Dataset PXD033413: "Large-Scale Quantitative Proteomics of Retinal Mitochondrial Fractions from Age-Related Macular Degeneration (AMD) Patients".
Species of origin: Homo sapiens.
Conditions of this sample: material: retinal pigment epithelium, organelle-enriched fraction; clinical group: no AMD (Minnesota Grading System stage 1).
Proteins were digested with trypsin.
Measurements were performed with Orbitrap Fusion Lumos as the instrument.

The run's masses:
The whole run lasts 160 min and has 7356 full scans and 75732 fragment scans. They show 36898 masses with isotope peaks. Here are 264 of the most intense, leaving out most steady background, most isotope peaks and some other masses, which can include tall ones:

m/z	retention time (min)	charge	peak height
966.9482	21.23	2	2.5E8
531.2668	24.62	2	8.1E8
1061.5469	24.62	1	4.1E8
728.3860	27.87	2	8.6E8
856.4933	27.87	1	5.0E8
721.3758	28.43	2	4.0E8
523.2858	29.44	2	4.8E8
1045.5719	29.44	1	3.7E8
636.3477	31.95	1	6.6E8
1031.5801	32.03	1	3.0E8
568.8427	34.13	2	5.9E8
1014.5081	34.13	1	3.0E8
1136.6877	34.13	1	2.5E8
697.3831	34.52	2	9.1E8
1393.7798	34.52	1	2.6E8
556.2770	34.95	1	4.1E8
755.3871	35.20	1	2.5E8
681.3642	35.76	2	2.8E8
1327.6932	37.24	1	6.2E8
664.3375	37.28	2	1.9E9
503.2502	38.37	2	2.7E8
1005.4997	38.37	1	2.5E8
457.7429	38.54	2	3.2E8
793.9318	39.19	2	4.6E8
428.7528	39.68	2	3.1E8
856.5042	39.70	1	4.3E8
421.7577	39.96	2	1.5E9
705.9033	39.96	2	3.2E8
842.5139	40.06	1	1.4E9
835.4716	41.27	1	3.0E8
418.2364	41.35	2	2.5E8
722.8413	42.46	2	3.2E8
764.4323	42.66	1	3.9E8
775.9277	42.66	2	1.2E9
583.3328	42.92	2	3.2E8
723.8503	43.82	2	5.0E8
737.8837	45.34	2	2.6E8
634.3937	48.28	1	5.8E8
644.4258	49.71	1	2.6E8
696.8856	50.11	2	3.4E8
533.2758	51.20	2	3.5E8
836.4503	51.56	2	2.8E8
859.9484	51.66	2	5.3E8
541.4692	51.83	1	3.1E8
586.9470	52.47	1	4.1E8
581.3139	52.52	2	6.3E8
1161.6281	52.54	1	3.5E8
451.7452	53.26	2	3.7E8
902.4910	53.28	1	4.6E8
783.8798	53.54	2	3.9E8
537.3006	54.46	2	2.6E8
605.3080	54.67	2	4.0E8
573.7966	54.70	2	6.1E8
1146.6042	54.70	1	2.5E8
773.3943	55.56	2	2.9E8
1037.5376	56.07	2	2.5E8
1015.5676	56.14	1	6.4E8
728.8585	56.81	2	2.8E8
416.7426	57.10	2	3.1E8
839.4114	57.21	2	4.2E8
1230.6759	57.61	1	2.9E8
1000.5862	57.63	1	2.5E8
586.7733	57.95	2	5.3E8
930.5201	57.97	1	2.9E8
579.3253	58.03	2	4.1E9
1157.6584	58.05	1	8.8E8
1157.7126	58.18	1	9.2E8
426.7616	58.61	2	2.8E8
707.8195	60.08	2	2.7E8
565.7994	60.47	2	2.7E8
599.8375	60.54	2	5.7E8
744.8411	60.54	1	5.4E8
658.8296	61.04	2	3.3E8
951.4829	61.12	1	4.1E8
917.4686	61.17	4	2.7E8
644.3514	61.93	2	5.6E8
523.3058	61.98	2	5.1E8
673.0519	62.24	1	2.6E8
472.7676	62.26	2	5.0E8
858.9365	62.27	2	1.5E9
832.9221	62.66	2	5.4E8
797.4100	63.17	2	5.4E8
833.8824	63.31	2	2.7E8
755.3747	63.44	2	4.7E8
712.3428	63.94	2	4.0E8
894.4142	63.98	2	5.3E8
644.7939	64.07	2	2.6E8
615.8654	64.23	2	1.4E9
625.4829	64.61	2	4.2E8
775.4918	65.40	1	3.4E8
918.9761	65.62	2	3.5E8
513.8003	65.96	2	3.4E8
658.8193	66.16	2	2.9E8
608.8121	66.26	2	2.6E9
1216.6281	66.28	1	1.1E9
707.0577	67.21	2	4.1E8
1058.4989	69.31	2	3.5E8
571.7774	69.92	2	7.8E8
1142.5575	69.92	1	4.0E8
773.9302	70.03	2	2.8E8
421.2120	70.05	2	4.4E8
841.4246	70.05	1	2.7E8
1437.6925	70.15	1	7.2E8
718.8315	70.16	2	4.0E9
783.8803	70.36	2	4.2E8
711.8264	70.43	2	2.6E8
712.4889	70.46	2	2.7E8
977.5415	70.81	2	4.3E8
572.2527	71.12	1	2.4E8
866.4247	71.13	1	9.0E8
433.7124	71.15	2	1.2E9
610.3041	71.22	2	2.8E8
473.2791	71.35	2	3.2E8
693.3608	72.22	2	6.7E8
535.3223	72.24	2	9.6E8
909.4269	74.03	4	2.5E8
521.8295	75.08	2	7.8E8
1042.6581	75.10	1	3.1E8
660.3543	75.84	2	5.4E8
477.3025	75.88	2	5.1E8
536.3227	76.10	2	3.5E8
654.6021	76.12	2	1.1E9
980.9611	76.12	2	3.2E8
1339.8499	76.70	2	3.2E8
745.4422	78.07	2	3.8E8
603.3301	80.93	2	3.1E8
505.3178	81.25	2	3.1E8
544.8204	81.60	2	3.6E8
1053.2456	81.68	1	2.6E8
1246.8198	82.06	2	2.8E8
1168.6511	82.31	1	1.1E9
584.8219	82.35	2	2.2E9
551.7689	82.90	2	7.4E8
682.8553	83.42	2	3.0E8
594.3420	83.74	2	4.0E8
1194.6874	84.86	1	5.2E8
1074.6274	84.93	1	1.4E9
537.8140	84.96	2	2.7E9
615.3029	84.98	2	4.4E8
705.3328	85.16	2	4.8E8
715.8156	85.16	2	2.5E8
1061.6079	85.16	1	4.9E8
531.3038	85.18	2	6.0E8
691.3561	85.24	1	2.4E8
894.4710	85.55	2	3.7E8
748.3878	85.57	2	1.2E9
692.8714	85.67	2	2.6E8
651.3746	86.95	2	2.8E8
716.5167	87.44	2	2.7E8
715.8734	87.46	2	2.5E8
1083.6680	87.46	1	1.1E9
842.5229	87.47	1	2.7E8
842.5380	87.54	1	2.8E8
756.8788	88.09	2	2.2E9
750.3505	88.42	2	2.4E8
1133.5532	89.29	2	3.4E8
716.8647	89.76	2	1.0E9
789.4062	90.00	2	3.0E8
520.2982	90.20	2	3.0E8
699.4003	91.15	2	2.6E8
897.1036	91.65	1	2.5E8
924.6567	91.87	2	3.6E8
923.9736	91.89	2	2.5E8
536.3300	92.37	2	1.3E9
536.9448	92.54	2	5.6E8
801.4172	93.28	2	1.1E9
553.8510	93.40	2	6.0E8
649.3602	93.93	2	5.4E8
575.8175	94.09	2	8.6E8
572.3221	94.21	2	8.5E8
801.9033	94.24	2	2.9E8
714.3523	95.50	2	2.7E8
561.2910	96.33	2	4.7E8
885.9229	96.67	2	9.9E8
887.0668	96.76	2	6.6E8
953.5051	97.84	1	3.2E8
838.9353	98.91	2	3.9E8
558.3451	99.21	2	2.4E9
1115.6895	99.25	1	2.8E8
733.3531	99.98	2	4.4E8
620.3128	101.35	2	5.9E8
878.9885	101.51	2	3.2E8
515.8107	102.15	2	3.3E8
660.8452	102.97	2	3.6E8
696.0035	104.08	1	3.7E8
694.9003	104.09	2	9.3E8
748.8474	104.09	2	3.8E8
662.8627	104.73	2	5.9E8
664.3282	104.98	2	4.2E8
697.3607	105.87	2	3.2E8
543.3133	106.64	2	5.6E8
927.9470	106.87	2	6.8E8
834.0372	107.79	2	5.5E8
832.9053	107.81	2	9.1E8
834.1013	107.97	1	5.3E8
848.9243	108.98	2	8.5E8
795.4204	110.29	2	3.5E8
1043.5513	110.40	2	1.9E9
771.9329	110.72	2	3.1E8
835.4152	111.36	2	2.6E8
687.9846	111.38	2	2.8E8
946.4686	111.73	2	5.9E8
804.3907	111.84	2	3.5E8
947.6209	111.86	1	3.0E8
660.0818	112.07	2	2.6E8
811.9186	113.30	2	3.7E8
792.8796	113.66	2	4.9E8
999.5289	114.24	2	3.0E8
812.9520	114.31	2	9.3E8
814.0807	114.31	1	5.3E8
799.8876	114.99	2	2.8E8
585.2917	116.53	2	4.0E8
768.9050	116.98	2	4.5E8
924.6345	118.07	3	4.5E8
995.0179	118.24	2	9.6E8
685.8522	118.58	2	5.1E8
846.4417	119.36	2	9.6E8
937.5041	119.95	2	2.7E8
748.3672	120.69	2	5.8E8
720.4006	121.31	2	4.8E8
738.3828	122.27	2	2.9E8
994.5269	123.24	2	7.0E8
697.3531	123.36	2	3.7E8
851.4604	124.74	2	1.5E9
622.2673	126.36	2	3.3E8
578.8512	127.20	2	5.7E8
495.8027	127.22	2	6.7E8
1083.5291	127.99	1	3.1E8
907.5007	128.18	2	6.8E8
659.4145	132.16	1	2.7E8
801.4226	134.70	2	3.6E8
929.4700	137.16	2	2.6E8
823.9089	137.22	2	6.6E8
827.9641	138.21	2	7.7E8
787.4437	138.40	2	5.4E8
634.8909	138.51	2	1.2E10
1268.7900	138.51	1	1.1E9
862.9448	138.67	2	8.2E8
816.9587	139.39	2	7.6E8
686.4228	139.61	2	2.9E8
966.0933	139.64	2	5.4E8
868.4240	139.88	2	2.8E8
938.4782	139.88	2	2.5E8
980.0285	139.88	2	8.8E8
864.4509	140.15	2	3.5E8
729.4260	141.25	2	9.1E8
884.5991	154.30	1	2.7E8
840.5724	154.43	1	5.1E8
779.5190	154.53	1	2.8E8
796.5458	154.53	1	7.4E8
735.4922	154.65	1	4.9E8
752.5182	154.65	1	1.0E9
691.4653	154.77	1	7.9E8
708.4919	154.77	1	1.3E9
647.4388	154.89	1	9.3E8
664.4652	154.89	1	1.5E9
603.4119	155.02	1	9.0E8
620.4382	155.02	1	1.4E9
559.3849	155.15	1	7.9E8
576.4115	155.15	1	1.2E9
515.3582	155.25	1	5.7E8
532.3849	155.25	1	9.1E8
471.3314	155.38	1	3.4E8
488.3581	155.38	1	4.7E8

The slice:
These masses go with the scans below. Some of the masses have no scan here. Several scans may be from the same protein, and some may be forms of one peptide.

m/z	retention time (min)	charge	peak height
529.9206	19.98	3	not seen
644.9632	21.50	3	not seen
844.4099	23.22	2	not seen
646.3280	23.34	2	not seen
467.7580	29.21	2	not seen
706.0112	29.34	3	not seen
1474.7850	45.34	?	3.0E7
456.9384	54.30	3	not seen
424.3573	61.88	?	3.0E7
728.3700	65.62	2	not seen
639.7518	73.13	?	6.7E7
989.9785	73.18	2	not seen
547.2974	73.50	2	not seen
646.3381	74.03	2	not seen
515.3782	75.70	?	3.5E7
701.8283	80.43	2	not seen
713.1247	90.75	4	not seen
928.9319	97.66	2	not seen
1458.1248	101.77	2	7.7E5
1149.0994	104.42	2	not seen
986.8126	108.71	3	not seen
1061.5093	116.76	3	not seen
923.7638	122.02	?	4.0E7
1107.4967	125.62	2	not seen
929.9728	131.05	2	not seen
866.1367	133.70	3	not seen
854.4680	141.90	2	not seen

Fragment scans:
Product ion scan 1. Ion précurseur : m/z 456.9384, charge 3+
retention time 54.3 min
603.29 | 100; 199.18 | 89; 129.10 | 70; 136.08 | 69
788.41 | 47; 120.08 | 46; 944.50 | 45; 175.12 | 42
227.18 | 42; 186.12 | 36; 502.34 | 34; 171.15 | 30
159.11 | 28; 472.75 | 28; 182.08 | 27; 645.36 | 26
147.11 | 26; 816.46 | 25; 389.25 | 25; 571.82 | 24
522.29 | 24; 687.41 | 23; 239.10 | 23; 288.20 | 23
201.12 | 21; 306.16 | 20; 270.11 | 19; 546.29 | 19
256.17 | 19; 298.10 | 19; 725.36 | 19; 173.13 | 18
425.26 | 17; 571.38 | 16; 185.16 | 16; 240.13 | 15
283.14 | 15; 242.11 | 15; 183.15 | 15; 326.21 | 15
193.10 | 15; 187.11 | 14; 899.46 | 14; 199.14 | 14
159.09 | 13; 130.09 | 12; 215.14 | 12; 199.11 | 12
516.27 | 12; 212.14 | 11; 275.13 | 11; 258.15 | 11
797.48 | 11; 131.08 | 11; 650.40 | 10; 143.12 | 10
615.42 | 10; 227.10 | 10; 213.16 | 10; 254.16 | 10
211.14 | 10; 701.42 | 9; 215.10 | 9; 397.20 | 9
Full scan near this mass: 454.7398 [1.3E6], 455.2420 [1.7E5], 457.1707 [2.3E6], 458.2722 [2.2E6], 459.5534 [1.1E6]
Best hit: LIVVGVGKPAEMR
Match confidence: near certain
Competing matches: none close
Peak assignments: y1 175.12; a2 199.18; b2 227.18; internal-VVG 256.17; y2 306.16; y9(2+) 472.75; y10(2+) 522.29; y11(2+) 571.82; y5 603.29; y7 788.41; y9 944.50

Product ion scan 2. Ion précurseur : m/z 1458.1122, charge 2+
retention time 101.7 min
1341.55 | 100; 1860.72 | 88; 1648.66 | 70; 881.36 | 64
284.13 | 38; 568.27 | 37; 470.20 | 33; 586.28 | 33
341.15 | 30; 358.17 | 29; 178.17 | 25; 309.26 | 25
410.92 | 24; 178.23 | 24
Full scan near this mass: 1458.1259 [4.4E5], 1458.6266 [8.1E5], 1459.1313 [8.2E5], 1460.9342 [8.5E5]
Best hit: QSAALDPADWPDGSYPTFDGSSNC(cam)NSR
Match confidence: toss-up
Competing matches: none close
Peak assignments: internal-DPA 284.13; b4-NH3 341.15; b4 358.17; internal-PADW 470.20; b6-H2O 568.27; b6 586.28; y8 881.36; y12 1341.55; y15 1648.66; y17 1860.72

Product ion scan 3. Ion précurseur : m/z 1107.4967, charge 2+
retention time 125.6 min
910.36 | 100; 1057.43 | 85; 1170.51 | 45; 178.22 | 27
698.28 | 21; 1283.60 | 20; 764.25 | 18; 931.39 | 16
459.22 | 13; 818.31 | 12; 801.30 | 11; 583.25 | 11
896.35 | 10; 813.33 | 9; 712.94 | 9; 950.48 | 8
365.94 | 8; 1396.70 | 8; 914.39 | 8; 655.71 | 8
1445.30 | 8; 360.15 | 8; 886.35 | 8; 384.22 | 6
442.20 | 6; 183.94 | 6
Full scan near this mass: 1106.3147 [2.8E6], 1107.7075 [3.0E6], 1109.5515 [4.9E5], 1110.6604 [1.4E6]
Best hit: TSGNVEDDLIIFPDDC(cam)EFK
Match confidence: near certain
Competing matches: none close
Peak assignments: b4 360.15; b5 459.22; y4 583.25; y5 698.28; internal-PDDC(cam)EF 764.25; b8 818.31; y7 910.36; b9 931.39; y8 1057.43; y9 1170.51; y10 1283.60

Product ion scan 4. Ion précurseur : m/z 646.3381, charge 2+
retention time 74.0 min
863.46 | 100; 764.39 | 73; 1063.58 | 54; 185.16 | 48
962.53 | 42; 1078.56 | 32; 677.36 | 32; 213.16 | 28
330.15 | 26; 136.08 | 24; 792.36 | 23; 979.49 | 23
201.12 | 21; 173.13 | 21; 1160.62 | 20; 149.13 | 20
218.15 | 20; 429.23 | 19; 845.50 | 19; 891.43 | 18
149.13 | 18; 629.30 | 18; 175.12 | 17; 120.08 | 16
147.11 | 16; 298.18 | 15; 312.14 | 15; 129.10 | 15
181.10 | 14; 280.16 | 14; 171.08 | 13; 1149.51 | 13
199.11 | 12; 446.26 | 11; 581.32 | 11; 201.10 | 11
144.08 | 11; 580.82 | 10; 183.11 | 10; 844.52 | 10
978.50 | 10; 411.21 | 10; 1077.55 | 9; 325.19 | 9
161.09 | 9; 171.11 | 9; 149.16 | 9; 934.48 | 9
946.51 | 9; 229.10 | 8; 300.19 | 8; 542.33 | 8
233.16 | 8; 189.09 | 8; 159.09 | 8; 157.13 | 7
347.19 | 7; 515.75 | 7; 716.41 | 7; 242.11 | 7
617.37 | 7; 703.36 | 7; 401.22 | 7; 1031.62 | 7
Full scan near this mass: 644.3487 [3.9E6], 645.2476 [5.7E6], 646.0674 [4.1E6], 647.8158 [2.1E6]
Best hit: MPTVVSPELYR
Match confidence: near certain
Competing matches: none close
Peak assignments: imm Y 136.08; y1 175.12; a2 201.10; b2 229.10; internal-PTV-H2O 280.16; internal-PTV 298.18; internal-TVV 300.19; b3-H2O 312.14; b3 330.15; b4-H2O 411.21; y10(2+) 580.82; y10(2+) isotope 581.32; y5 677.36; y6 764.39; y7 863.46; y8 962.53; y9 1063.58; y10 1160.62

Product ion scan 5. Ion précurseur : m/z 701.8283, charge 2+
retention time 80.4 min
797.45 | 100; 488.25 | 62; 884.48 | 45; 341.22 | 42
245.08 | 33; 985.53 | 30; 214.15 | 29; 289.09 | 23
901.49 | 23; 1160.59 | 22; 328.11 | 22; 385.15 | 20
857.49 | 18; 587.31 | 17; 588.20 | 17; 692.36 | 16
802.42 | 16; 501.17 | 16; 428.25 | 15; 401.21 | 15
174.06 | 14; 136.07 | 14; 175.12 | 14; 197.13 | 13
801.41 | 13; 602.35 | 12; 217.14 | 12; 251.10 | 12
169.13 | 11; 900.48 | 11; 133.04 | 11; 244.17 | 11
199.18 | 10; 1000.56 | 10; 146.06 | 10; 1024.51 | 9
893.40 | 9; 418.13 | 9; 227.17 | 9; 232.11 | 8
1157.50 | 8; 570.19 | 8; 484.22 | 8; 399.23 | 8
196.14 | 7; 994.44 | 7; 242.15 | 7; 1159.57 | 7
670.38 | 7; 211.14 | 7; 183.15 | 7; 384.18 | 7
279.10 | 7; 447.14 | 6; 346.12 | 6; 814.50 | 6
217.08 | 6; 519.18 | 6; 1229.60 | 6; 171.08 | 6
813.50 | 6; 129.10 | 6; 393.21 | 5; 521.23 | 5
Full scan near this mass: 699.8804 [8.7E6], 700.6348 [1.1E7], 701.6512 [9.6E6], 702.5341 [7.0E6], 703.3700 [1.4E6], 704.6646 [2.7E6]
Best hit: (ac)-MDETSPLVSPER
Match confidence: near certain
Competing matches: none close
Peak assignments: a1 146.06; b1 174.06; y1 175.12; internal-PL-CO 183.15; internal-PL 211.14; internal-DE-CO 217.08; internal-DE 245.08; b2 289.09; internal-DET-H2O 328.11; internal-DET 346.12; y7(2+) 399.23; y3 401.21; b3 418.13; y4 488.25; b4-H2O 501.17; b4 519.18; y5 587.31; b5-H2O 588.20; y7 797.45; y8 884.48; y9 985.53; y11 1229.60
Apparently also in the isolation window: QIC(cam)VVMLESPPK (2+), giving b2 242.15; y2 244.17; y3 341.22; y4 428.25; y6 670.38; y7 801.41; y8 900.48

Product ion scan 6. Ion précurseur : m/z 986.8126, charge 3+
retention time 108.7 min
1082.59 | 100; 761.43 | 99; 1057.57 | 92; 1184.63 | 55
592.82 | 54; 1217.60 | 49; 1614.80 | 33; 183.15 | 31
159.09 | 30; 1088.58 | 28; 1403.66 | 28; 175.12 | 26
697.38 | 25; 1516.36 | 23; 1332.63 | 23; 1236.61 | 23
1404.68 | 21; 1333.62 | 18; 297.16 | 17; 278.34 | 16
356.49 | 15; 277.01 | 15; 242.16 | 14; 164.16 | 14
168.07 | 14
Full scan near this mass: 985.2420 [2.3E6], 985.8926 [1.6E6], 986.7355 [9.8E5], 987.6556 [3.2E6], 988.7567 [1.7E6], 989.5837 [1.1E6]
Best hit: IEQNLVLNC(cam)TC(cam)PIADC(cam)PAQPTGAFIR
Match confidence: very likely
Competing matches: none close
Peak assignments: y1 175.12; b6 697.38; y7 761.43; y10 1057.57; y11 1217.60; y12 1332.63; y13 1403.66

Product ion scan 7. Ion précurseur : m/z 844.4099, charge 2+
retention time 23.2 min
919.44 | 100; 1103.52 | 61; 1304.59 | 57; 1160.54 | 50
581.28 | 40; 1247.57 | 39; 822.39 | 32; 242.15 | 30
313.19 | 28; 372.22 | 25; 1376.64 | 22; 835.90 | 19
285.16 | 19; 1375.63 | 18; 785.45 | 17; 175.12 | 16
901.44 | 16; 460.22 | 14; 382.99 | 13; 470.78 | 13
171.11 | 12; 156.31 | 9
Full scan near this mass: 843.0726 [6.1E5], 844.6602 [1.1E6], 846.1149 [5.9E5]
Best hit: VAAAAGSGPSPPGSPGHDR
Match confidence: near certain
Competing matches: none close
Peak assignments: b2 171.11; y1 175.12; b3 242.15; internal-AAAA 285.16; b4 313.19; y9(2+) 460.22; y5 581.28; y8 822.39; precursor-NH3(2+) 835.90; y9 919.44; y11 1103.52; y12 1160.54; y13 1247.57; y14 1304.59; y15 1375.63; y15 isotope 1376.64

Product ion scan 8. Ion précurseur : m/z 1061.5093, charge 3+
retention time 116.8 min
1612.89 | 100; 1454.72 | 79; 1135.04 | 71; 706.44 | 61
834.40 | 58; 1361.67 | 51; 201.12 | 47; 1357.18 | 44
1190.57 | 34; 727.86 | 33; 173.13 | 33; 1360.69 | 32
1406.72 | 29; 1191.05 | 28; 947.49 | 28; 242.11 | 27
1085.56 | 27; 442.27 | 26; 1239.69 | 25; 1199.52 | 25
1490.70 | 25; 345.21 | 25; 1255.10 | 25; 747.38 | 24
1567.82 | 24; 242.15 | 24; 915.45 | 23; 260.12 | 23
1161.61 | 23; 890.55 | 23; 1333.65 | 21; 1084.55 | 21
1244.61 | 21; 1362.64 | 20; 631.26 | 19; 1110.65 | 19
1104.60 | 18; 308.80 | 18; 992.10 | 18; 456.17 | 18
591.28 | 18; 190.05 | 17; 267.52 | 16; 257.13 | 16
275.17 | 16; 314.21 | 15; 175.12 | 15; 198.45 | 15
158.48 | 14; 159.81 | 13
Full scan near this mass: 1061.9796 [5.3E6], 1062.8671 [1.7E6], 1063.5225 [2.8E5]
Best hit: SLLQSEQQPSWTDDLPLC(cam)HLSGVGSASNR
Match confidence: very likely
Competing matches: none close
Peak assignments: a2 173.13; y1 175.12; b2 201.12; b3 314.21; b4 442.27; y6 591.28; y14(2+) 727.86; y8 747.38; y9 834.40; y10 947.49; y11 1084.55; y11 isotope 1085.56; y21(2+) 1135.04; y22-NH3(2+) 1190.57; y14 1454.72; y15 1567.82

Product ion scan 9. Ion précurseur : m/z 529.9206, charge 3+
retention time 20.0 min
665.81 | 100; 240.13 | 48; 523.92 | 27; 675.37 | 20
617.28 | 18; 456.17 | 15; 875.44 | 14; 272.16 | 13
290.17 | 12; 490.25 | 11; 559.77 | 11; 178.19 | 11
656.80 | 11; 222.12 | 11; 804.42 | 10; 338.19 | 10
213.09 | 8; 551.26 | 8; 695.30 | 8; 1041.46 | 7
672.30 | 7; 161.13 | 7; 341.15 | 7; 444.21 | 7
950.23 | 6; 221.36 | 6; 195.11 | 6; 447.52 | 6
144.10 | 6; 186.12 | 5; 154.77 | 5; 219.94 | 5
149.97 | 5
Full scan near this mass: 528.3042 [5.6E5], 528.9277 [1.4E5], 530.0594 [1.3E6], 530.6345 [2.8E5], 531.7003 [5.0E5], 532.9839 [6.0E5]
Best hit: no reliable match

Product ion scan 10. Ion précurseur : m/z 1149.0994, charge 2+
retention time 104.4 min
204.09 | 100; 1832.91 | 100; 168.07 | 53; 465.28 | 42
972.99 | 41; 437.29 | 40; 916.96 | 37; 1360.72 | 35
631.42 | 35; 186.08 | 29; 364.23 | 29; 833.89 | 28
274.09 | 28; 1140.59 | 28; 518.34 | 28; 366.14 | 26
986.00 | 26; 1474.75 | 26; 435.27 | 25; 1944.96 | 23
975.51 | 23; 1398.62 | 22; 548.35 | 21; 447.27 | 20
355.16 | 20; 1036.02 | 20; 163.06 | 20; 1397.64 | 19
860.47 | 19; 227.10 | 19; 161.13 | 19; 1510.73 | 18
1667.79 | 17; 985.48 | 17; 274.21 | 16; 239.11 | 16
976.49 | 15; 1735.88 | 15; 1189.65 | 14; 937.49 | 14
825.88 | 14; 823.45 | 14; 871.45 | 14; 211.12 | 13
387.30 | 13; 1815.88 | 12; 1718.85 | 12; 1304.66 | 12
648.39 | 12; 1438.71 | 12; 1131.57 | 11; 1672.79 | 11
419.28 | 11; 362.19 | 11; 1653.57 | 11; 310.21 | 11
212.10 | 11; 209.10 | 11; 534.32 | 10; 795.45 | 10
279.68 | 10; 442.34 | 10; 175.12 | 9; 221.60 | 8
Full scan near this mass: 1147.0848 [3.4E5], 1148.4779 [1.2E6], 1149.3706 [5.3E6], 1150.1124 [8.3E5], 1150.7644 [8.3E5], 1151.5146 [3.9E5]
Best hit: no reliable match

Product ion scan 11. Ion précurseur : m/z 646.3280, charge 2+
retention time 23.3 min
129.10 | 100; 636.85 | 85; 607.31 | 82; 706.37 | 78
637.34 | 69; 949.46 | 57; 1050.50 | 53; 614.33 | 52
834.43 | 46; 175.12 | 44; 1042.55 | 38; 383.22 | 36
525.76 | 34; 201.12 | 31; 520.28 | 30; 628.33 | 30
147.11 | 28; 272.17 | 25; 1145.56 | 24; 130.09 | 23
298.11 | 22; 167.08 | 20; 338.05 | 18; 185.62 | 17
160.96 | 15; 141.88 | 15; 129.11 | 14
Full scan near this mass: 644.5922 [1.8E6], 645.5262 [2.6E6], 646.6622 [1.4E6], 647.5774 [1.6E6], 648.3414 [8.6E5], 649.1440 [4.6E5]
Best hit: AGLTDQVSHHAR
Match confidence: near certain
Competing matches: none close
Peak assignments: y1 175.12; y3 383.22; y4 520.28; y9(2+) 525.76; y5 607.31; y6 706.37; y7 834.43; y8 949.46; y9 1050.50

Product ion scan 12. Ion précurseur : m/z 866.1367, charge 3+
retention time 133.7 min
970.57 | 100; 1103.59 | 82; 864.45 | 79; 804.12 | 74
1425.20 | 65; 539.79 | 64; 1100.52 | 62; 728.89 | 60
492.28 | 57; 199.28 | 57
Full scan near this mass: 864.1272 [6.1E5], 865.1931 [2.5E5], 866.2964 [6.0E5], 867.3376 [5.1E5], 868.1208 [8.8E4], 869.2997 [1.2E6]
Best hit: ADPVRPIDPAAWLSHTAALTGALPR
Match confidence: toss-up
Competing matches: none close
Peak assignments: y23(3+) 804.12; b8 864.45; y10 970.57; b11 1103.59

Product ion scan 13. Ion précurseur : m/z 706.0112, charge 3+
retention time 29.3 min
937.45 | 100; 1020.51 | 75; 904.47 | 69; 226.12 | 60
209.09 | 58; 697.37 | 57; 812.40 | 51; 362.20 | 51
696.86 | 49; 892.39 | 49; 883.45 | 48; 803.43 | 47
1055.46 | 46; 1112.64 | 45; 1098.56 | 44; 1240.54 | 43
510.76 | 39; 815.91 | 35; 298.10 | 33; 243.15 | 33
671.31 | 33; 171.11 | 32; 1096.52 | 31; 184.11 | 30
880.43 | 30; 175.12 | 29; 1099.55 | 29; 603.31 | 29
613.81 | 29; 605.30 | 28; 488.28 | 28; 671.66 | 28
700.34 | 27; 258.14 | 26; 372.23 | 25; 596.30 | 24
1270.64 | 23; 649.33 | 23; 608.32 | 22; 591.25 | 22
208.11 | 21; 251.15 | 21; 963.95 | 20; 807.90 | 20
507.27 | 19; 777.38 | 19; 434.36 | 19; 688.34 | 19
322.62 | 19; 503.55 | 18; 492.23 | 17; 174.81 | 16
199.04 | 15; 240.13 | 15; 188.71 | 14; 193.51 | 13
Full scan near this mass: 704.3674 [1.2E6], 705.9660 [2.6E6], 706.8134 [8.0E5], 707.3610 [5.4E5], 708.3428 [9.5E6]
Best hit: NKNEC(cam)SLHIHASYSISQK
Match confidence: near certain
Competing matches: none close
Peak assignments: b2-NH3 226.12; b2 243.15; y2-NH3 258.14; y3 362.20; b8(2+) 492.23; y9(2+) 510.76; precursor-NH3(3+) 700.34; y7 812.40; y14(2+) 815.91; y15(2+) 880.43; y8 883.45; y16(2+) 937.45; y9 1020.51; b9 1096.52; y11 1270.64

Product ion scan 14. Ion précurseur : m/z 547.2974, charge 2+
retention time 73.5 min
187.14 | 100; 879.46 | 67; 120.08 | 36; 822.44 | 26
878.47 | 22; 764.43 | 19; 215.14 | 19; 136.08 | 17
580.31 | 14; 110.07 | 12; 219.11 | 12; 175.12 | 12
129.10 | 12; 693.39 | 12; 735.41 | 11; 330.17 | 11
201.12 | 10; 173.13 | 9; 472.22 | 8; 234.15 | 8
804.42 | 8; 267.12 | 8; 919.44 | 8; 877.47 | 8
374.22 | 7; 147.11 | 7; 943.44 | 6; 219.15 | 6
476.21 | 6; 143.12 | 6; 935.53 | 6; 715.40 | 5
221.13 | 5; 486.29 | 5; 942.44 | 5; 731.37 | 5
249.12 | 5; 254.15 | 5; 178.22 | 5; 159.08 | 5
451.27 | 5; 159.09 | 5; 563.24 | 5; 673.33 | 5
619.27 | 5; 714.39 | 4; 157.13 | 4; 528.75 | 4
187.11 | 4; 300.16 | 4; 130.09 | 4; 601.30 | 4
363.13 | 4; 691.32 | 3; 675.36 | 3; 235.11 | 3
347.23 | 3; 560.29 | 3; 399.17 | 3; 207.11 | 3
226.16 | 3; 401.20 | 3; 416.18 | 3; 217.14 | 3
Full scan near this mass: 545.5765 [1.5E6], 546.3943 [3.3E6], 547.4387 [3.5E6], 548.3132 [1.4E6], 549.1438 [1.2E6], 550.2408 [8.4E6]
Best hit: TLDAIELYR
Match confidence: near certain
Competing matches: none close
Peak assignments: imm Y 136.08; y1 175.12; a2 187.14; b2 215.14; internal-LDA 300.16; b3 330.17; b4 401.20; y3 451.27; y4 580.31; y5 693.39; y6 764.43; y7 879.46

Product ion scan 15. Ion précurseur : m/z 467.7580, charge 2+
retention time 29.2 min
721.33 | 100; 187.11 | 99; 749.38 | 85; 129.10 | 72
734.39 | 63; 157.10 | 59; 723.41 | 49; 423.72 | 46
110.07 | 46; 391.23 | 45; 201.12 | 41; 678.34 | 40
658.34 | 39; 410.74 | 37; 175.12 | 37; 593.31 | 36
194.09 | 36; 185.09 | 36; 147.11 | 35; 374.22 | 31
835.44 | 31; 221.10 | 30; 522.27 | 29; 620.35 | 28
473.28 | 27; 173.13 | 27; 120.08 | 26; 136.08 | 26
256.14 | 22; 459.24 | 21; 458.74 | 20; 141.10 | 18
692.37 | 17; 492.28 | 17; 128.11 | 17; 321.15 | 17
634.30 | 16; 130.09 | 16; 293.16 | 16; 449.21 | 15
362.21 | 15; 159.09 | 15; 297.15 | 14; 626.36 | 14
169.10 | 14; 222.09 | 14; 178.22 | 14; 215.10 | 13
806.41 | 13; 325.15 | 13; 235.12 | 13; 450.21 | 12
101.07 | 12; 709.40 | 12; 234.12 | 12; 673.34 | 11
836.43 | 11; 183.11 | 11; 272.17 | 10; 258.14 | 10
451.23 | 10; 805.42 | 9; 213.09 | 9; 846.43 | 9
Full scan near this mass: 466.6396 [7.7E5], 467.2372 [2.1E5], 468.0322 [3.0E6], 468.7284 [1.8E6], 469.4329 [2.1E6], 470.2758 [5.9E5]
Best hit: VTNFVAQR
Match confidence: near certain
Competing matches: none close
Peak assignments: imm Q 101.07; imm F 120.08; a2 173.13; y1 175.12; b2-H2O 183.11; b2 201.12; b3-H2O 297.15; y3 374.22; y4 473.28; y5 620.35; y6 734.39; y7 835.44
Apparently also in the isolation window: SPAGETPFK (2+), giving y1 147.11; b2 185.09; y3 391.23; y4 492.28; y6 678.34; y7 749.38

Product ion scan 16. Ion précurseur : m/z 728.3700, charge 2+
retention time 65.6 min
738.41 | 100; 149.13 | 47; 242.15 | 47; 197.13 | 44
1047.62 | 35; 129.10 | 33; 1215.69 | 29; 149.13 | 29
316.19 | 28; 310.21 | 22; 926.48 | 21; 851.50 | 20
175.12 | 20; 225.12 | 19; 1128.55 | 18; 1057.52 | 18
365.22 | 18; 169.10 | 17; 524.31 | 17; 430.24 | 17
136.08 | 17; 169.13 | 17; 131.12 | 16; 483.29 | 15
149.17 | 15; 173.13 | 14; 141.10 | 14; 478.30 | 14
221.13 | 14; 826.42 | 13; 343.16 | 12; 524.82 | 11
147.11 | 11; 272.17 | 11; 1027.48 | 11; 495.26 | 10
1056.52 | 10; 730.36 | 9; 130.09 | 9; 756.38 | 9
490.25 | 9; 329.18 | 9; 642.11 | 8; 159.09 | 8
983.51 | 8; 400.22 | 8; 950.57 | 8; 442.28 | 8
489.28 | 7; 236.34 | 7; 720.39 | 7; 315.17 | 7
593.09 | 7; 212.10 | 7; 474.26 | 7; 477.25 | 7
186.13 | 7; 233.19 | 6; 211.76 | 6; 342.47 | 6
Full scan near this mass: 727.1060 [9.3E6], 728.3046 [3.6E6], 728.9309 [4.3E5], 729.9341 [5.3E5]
Best hit: SLQAMVAHELSNR
Match confidence: toss-up
Competing matches: none close
Peak assignments: a2 173.13; y1 175.12; b3 329.18; b4 400.22; y4 489.28; y7 826.42; y9 1056.52
Apparently also in the isolation window: LQPAPVIPSAPAAPK (2+), giving y1 147.11; b2 242.15; y5 483.29; y8 738.41; y9 851.50; y10 950.57; y11 1047.62

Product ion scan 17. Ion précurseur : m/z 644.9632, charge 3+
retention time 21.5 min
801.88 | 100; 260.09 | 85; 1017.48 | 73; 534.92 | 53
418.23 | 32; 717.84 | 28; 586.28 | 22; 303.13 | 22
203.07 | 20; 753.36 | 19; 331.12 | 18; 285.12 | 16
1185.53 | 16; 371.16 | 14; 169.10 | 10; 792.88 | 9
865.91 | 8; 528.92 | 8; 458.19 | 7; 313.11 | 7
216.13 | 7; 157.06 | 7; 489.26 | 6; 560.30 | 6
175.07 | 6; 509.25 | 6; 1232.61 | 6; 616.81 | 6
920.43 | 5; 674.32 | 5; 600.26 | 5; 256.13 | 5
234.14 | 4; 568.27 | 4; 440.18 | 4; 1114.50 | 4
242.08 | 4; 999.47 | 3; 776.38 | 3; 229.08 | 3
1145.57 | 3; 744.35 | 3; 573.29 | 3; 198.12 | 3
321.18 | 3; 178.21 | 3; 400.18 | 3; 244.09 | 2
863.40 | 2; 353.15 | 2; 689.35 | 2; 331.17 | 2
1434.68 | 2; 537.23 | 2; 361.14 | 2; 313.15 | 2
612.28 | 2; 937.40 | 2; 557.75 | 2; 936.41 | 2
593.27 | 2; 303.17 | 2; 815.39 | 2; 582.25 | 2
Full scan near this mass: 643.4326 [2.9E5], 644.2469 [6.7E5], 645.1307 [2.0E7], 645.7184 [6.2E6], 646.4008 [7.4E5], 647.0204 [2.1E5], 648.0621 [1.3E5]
Best hit: SDGAPASDSKPGSSEAAPSSK
Match confidence: near certain
Competing matches: none close
Peak assignments: internal-AP 169.10; a2 175.07; b2 203.07; y2-H2O 216.13; y2 234.14; b3-H2O 242.08; internal-DGA 244.09; internal-PAS 256.13; b3 260.09; a4 303.13; y3-H2O 303.17; b4-H2O 313.11; y3 321.18; b4 331.12; internal-ASDS 361.14; internal-PASD 371.16; y4 418.23; internal-PASDS 458.19; y5 489.26; y11(2+) 509.25; y6 560.30; y12(2+) 573.29; internal-PASDSK 586.28; y13(2+) 616.81; y14(2+) 674.32; y7 689.35; y15(2+) 717.84; y16-H2O(2+) 744.35; y16(2+) 753.36; y8 776.38; y17-H2O(2+) 792.88; y17(2+) 801.88; y9 863.40; y19(2+) 865.91; y10 920.43; y11-H2O 999.47; y11 1017.48; y12 1145.57; y13 1232.61

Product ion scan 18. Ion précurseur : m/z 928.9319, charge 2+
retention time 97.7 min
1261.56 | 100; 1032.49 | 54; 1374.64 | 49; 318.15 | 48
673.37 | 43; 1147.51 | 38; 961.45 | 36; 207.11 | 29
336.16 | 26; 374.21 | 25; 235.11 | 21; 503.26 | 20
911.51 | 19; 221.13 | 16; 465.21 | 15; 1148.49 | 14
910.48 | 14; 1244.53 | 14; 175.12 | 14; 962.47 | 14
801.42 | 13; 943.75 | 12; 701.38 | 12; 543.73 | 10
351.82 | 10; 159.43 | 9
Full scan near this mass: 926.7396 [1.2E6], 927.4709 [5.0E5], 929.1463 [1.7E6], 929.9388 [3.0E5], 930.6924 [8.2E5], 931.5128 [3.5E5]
Best hit: SFTFLNDAC(cam)QGLEQAR
Match confidence: near certain
Competing matches: none close
Peak assignments: y1 175.12; a2 207.11; b2 235.11; b3-H2O 318.15; b3 336.16; y3 374.21; b4-H2O 465.21; y4 503.26; y6 673.37; y7 801.42; y8 961.45; y9 1032.49; y10 1147.51; y11-NH3 1244.53; y11 1261.56; y12 1374.64

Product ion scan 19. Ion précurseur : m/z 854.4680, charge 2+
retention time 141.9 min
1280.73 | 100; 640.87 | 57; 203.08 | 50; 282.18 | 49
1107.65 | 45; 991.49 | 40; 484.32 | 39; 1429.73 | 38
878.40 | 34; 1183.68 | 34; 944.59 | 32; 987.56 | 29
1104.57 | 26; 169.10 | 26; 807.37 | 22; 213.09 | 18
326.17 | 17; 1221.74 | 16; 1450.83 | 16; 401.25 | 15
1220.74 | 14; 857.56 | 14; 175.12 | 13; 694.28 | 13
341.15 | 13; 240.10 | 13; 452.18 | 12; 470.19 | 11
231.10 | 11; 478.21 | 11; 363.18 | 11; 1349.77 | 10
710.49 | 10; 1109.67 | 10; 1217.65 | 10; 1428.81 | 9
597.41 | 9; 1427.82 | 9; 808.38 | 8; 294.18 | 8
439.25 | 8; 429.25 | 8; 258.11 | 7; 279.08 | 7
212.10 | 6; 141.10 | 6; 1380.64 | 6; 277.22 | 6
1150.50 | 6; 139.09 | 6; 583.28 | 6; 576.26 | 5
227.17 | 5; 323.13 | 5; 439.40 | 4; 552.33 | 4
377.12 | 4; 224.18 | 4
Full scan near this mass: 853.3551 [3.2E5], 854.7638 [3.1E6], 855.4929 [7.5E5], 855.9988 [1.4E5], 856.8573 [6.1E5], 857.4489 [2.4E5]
Best hit: EQTEIYSFLIPLVR
Match confidence: near certain
Competing matches: none close
Peak assignments: y1 175.12; b2-H2O 240.10; b2 258.11; b3-H2O 341.15; b4-H2O 470.19; y4 484.32; b5-H2O 583.28; y5 597.41; y6 710.49; y7 857.56; y8 944.59; y9 1107.65; y10 1220.74; y10 isotope 1221.74; y12 1450.83

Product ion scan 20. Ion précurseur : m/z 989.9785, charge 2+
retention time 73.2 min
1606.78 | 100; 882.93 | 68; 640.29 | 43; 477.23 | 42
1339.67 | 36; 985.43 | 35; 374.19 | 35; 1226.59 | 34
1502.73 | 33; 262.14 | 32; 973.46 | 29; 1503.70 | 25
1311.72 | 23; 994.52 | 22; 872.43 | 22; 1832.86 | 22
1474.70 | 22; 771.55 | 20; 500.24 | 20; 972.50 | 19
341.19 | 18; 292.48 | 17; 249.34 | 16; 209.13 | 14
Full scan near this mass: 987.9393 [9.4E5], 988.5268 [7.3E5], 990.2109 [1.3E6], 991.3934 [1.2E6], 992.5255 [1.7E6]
Best hit: VDERPC(cam)IDQLLYSQDK
Match confidence: near certain
Competing matches: none close
Peak assignments: y2 262.14; y4 477.23; b4 500.24; y5 640.29; y14(2+) 882.93; b8 985.43; y8 994.52; b10 1226.59; b11 1339.67; b12 1502.73; b15 1832.86

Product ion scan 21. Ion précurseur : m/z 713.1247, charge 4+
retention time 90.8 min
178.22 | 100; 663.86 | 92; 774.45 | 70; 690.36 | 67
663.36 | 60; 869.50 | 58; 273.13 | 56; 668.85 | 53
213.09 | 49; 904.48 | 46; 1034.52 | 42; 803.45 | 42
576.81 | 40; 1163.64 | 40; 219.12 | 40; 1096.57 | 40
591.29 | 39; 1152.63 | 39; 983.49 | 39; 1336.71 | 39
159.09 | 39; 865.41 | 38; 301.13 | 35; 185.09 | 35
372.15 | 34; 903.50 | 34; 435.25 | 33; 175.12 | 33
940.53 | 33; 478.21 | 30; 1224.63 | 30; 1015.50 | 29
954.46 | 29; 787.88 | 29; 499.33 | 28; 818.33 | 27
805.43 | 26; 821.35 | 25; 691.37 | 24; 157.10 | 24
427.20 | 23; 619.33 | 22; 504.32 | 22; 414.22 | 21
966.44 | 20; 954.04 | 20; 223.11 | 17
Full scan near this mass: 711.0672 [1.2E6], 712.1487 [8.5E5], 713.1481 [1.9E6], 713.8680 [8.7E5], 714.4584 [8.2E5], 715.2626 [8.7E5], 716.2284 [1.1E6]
Best hit: LAN(deam)GLHPVPMGPSGALPSPDAPC(cam)LPVKR
Match confidence: very likely
Competing matches: none close
Peak assignments: y1 175.12; y7(2+) 435.25; y4 499.33; y10(2+) 576.81; y12(2+) 668.85; b8 803.45; y7 869.50; y8 940.53; y20-NH3(2+) 1015.50; y10 1152.63; y12 1336.71

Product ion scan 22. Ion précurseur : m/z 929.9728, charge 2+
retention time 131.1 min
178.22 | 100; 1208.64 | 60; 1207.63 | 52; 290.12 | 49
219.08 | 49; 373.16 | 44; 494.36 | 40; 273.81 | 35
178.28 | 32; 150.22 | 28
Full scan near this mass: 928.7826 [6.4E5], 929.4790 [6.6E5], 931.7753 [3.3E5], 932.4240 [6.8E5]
Best hit: SMAFLTC(cam)C(cam)LLKC(cam)VKK
Match confidence: toss-up
Competing matches: none close
Peak assignments: b2 219.08; b3 290.12; y9 1208.64

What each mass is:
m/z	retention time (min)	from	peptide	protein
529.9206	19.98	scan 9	not assigned	-
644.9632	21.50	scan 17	SDGAPASDSKPGSSEAAPSSK	BASP1
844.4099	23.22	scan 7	VAAAAGSGPSPPGSPGHDR	PI4K2A
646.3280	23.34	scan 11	AGLTDQVSHHAR	ATL2
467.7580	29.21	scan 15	VTNFVAQR	TAB1
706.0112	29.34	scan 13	NKNEC(cam)SLHIHASYSISQK	SORT1
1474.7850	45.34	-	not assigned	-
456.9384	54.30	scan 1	LIVVGVGKPAEMR	NBEAL1
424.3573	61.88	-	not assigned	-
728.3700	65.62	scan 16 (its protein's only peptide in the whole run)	SLQAMVAHELSNR (uncertain)	CPTP, if the peptide is right (rests on one peptide)
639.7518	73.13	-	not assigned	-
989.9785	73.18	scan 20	VDERPC(cam)IDQLLYSQDK	POFUT2
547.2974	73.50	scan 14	TLDAIELYR	WDR35
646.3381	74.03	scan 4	MPTVVSPELYR	PIKFYVE
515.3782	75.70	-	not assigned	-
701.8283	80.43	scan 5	(ac)-MDETSPLVSPER	PI4K2A
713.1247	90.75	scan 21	LAN(deam)GLHPVPMGPSGALPSPDAPC(cam)LPVKR	SASH1
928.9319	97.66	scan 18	SFTFLNDAC(cam)QGLEQAR	CUL9
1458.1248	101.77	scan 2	QSAALDPADWPDGSYPTFDGSSNC(cam)NSR (uncertain)	SASH1, if the peptide is right
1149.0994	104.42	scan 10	not assigned	-
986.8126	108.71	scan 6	IEQNLVLNC(cam)TC(cam)PIADC(cam)PAQPTGAFIR	CUL9
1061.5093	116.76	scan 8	SLLQSEQQPSWTDDLPLC(cam)HLSGVGSASNR	TAB1
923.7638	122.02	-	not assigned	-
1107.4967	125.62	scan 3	TSGNVEDDLIIFPDDC(cam)EFK	ADRM1
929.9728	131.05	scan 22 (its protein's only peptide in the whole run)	SMAFLTC(cam)C(cam)LLKC(cam)VKK (uncertain)	SUSD3, if the peptide is right (rests on one peptide)
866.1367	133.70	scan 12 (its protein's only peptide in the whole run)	ADPVRPIDPAAWLSHTAALTGALPR (uncertain)	DVL1, if the peptide is right (rests on one peptide)
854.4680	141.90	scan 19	EQTEIYSFLIPLVR	NBEAL1

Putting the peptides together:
- Scans 1 and 19: 2 peptides of Neurobeachin-like protein 1 (NBEAL1, Q6ZS30). These scans cover residues 1628-1641 and 2651-2663 of its 2694 residues.
- Scans 5 and 7: 2 peptides of Phosphatidylinositol 4-kinase type 2-alpha (PI4K2A, Q9BTU6). These scans cover residues 1-12 and 38-56 of its 479 residues.
- Scans 6 and 18: 2 peptides of Cullin-9 (CUL9, Q8IWT3). These scans cover residues 2105-2130 and 2328-2343 of its 2517 residues.
- Scans 8 and 15: 2 peptides of TGF-beta-activated kinase 1 and MAP3K7-binding protein 1 (TAB1, Q15750). These scans cover residues 7-35 and 76-83 of its 504 residues.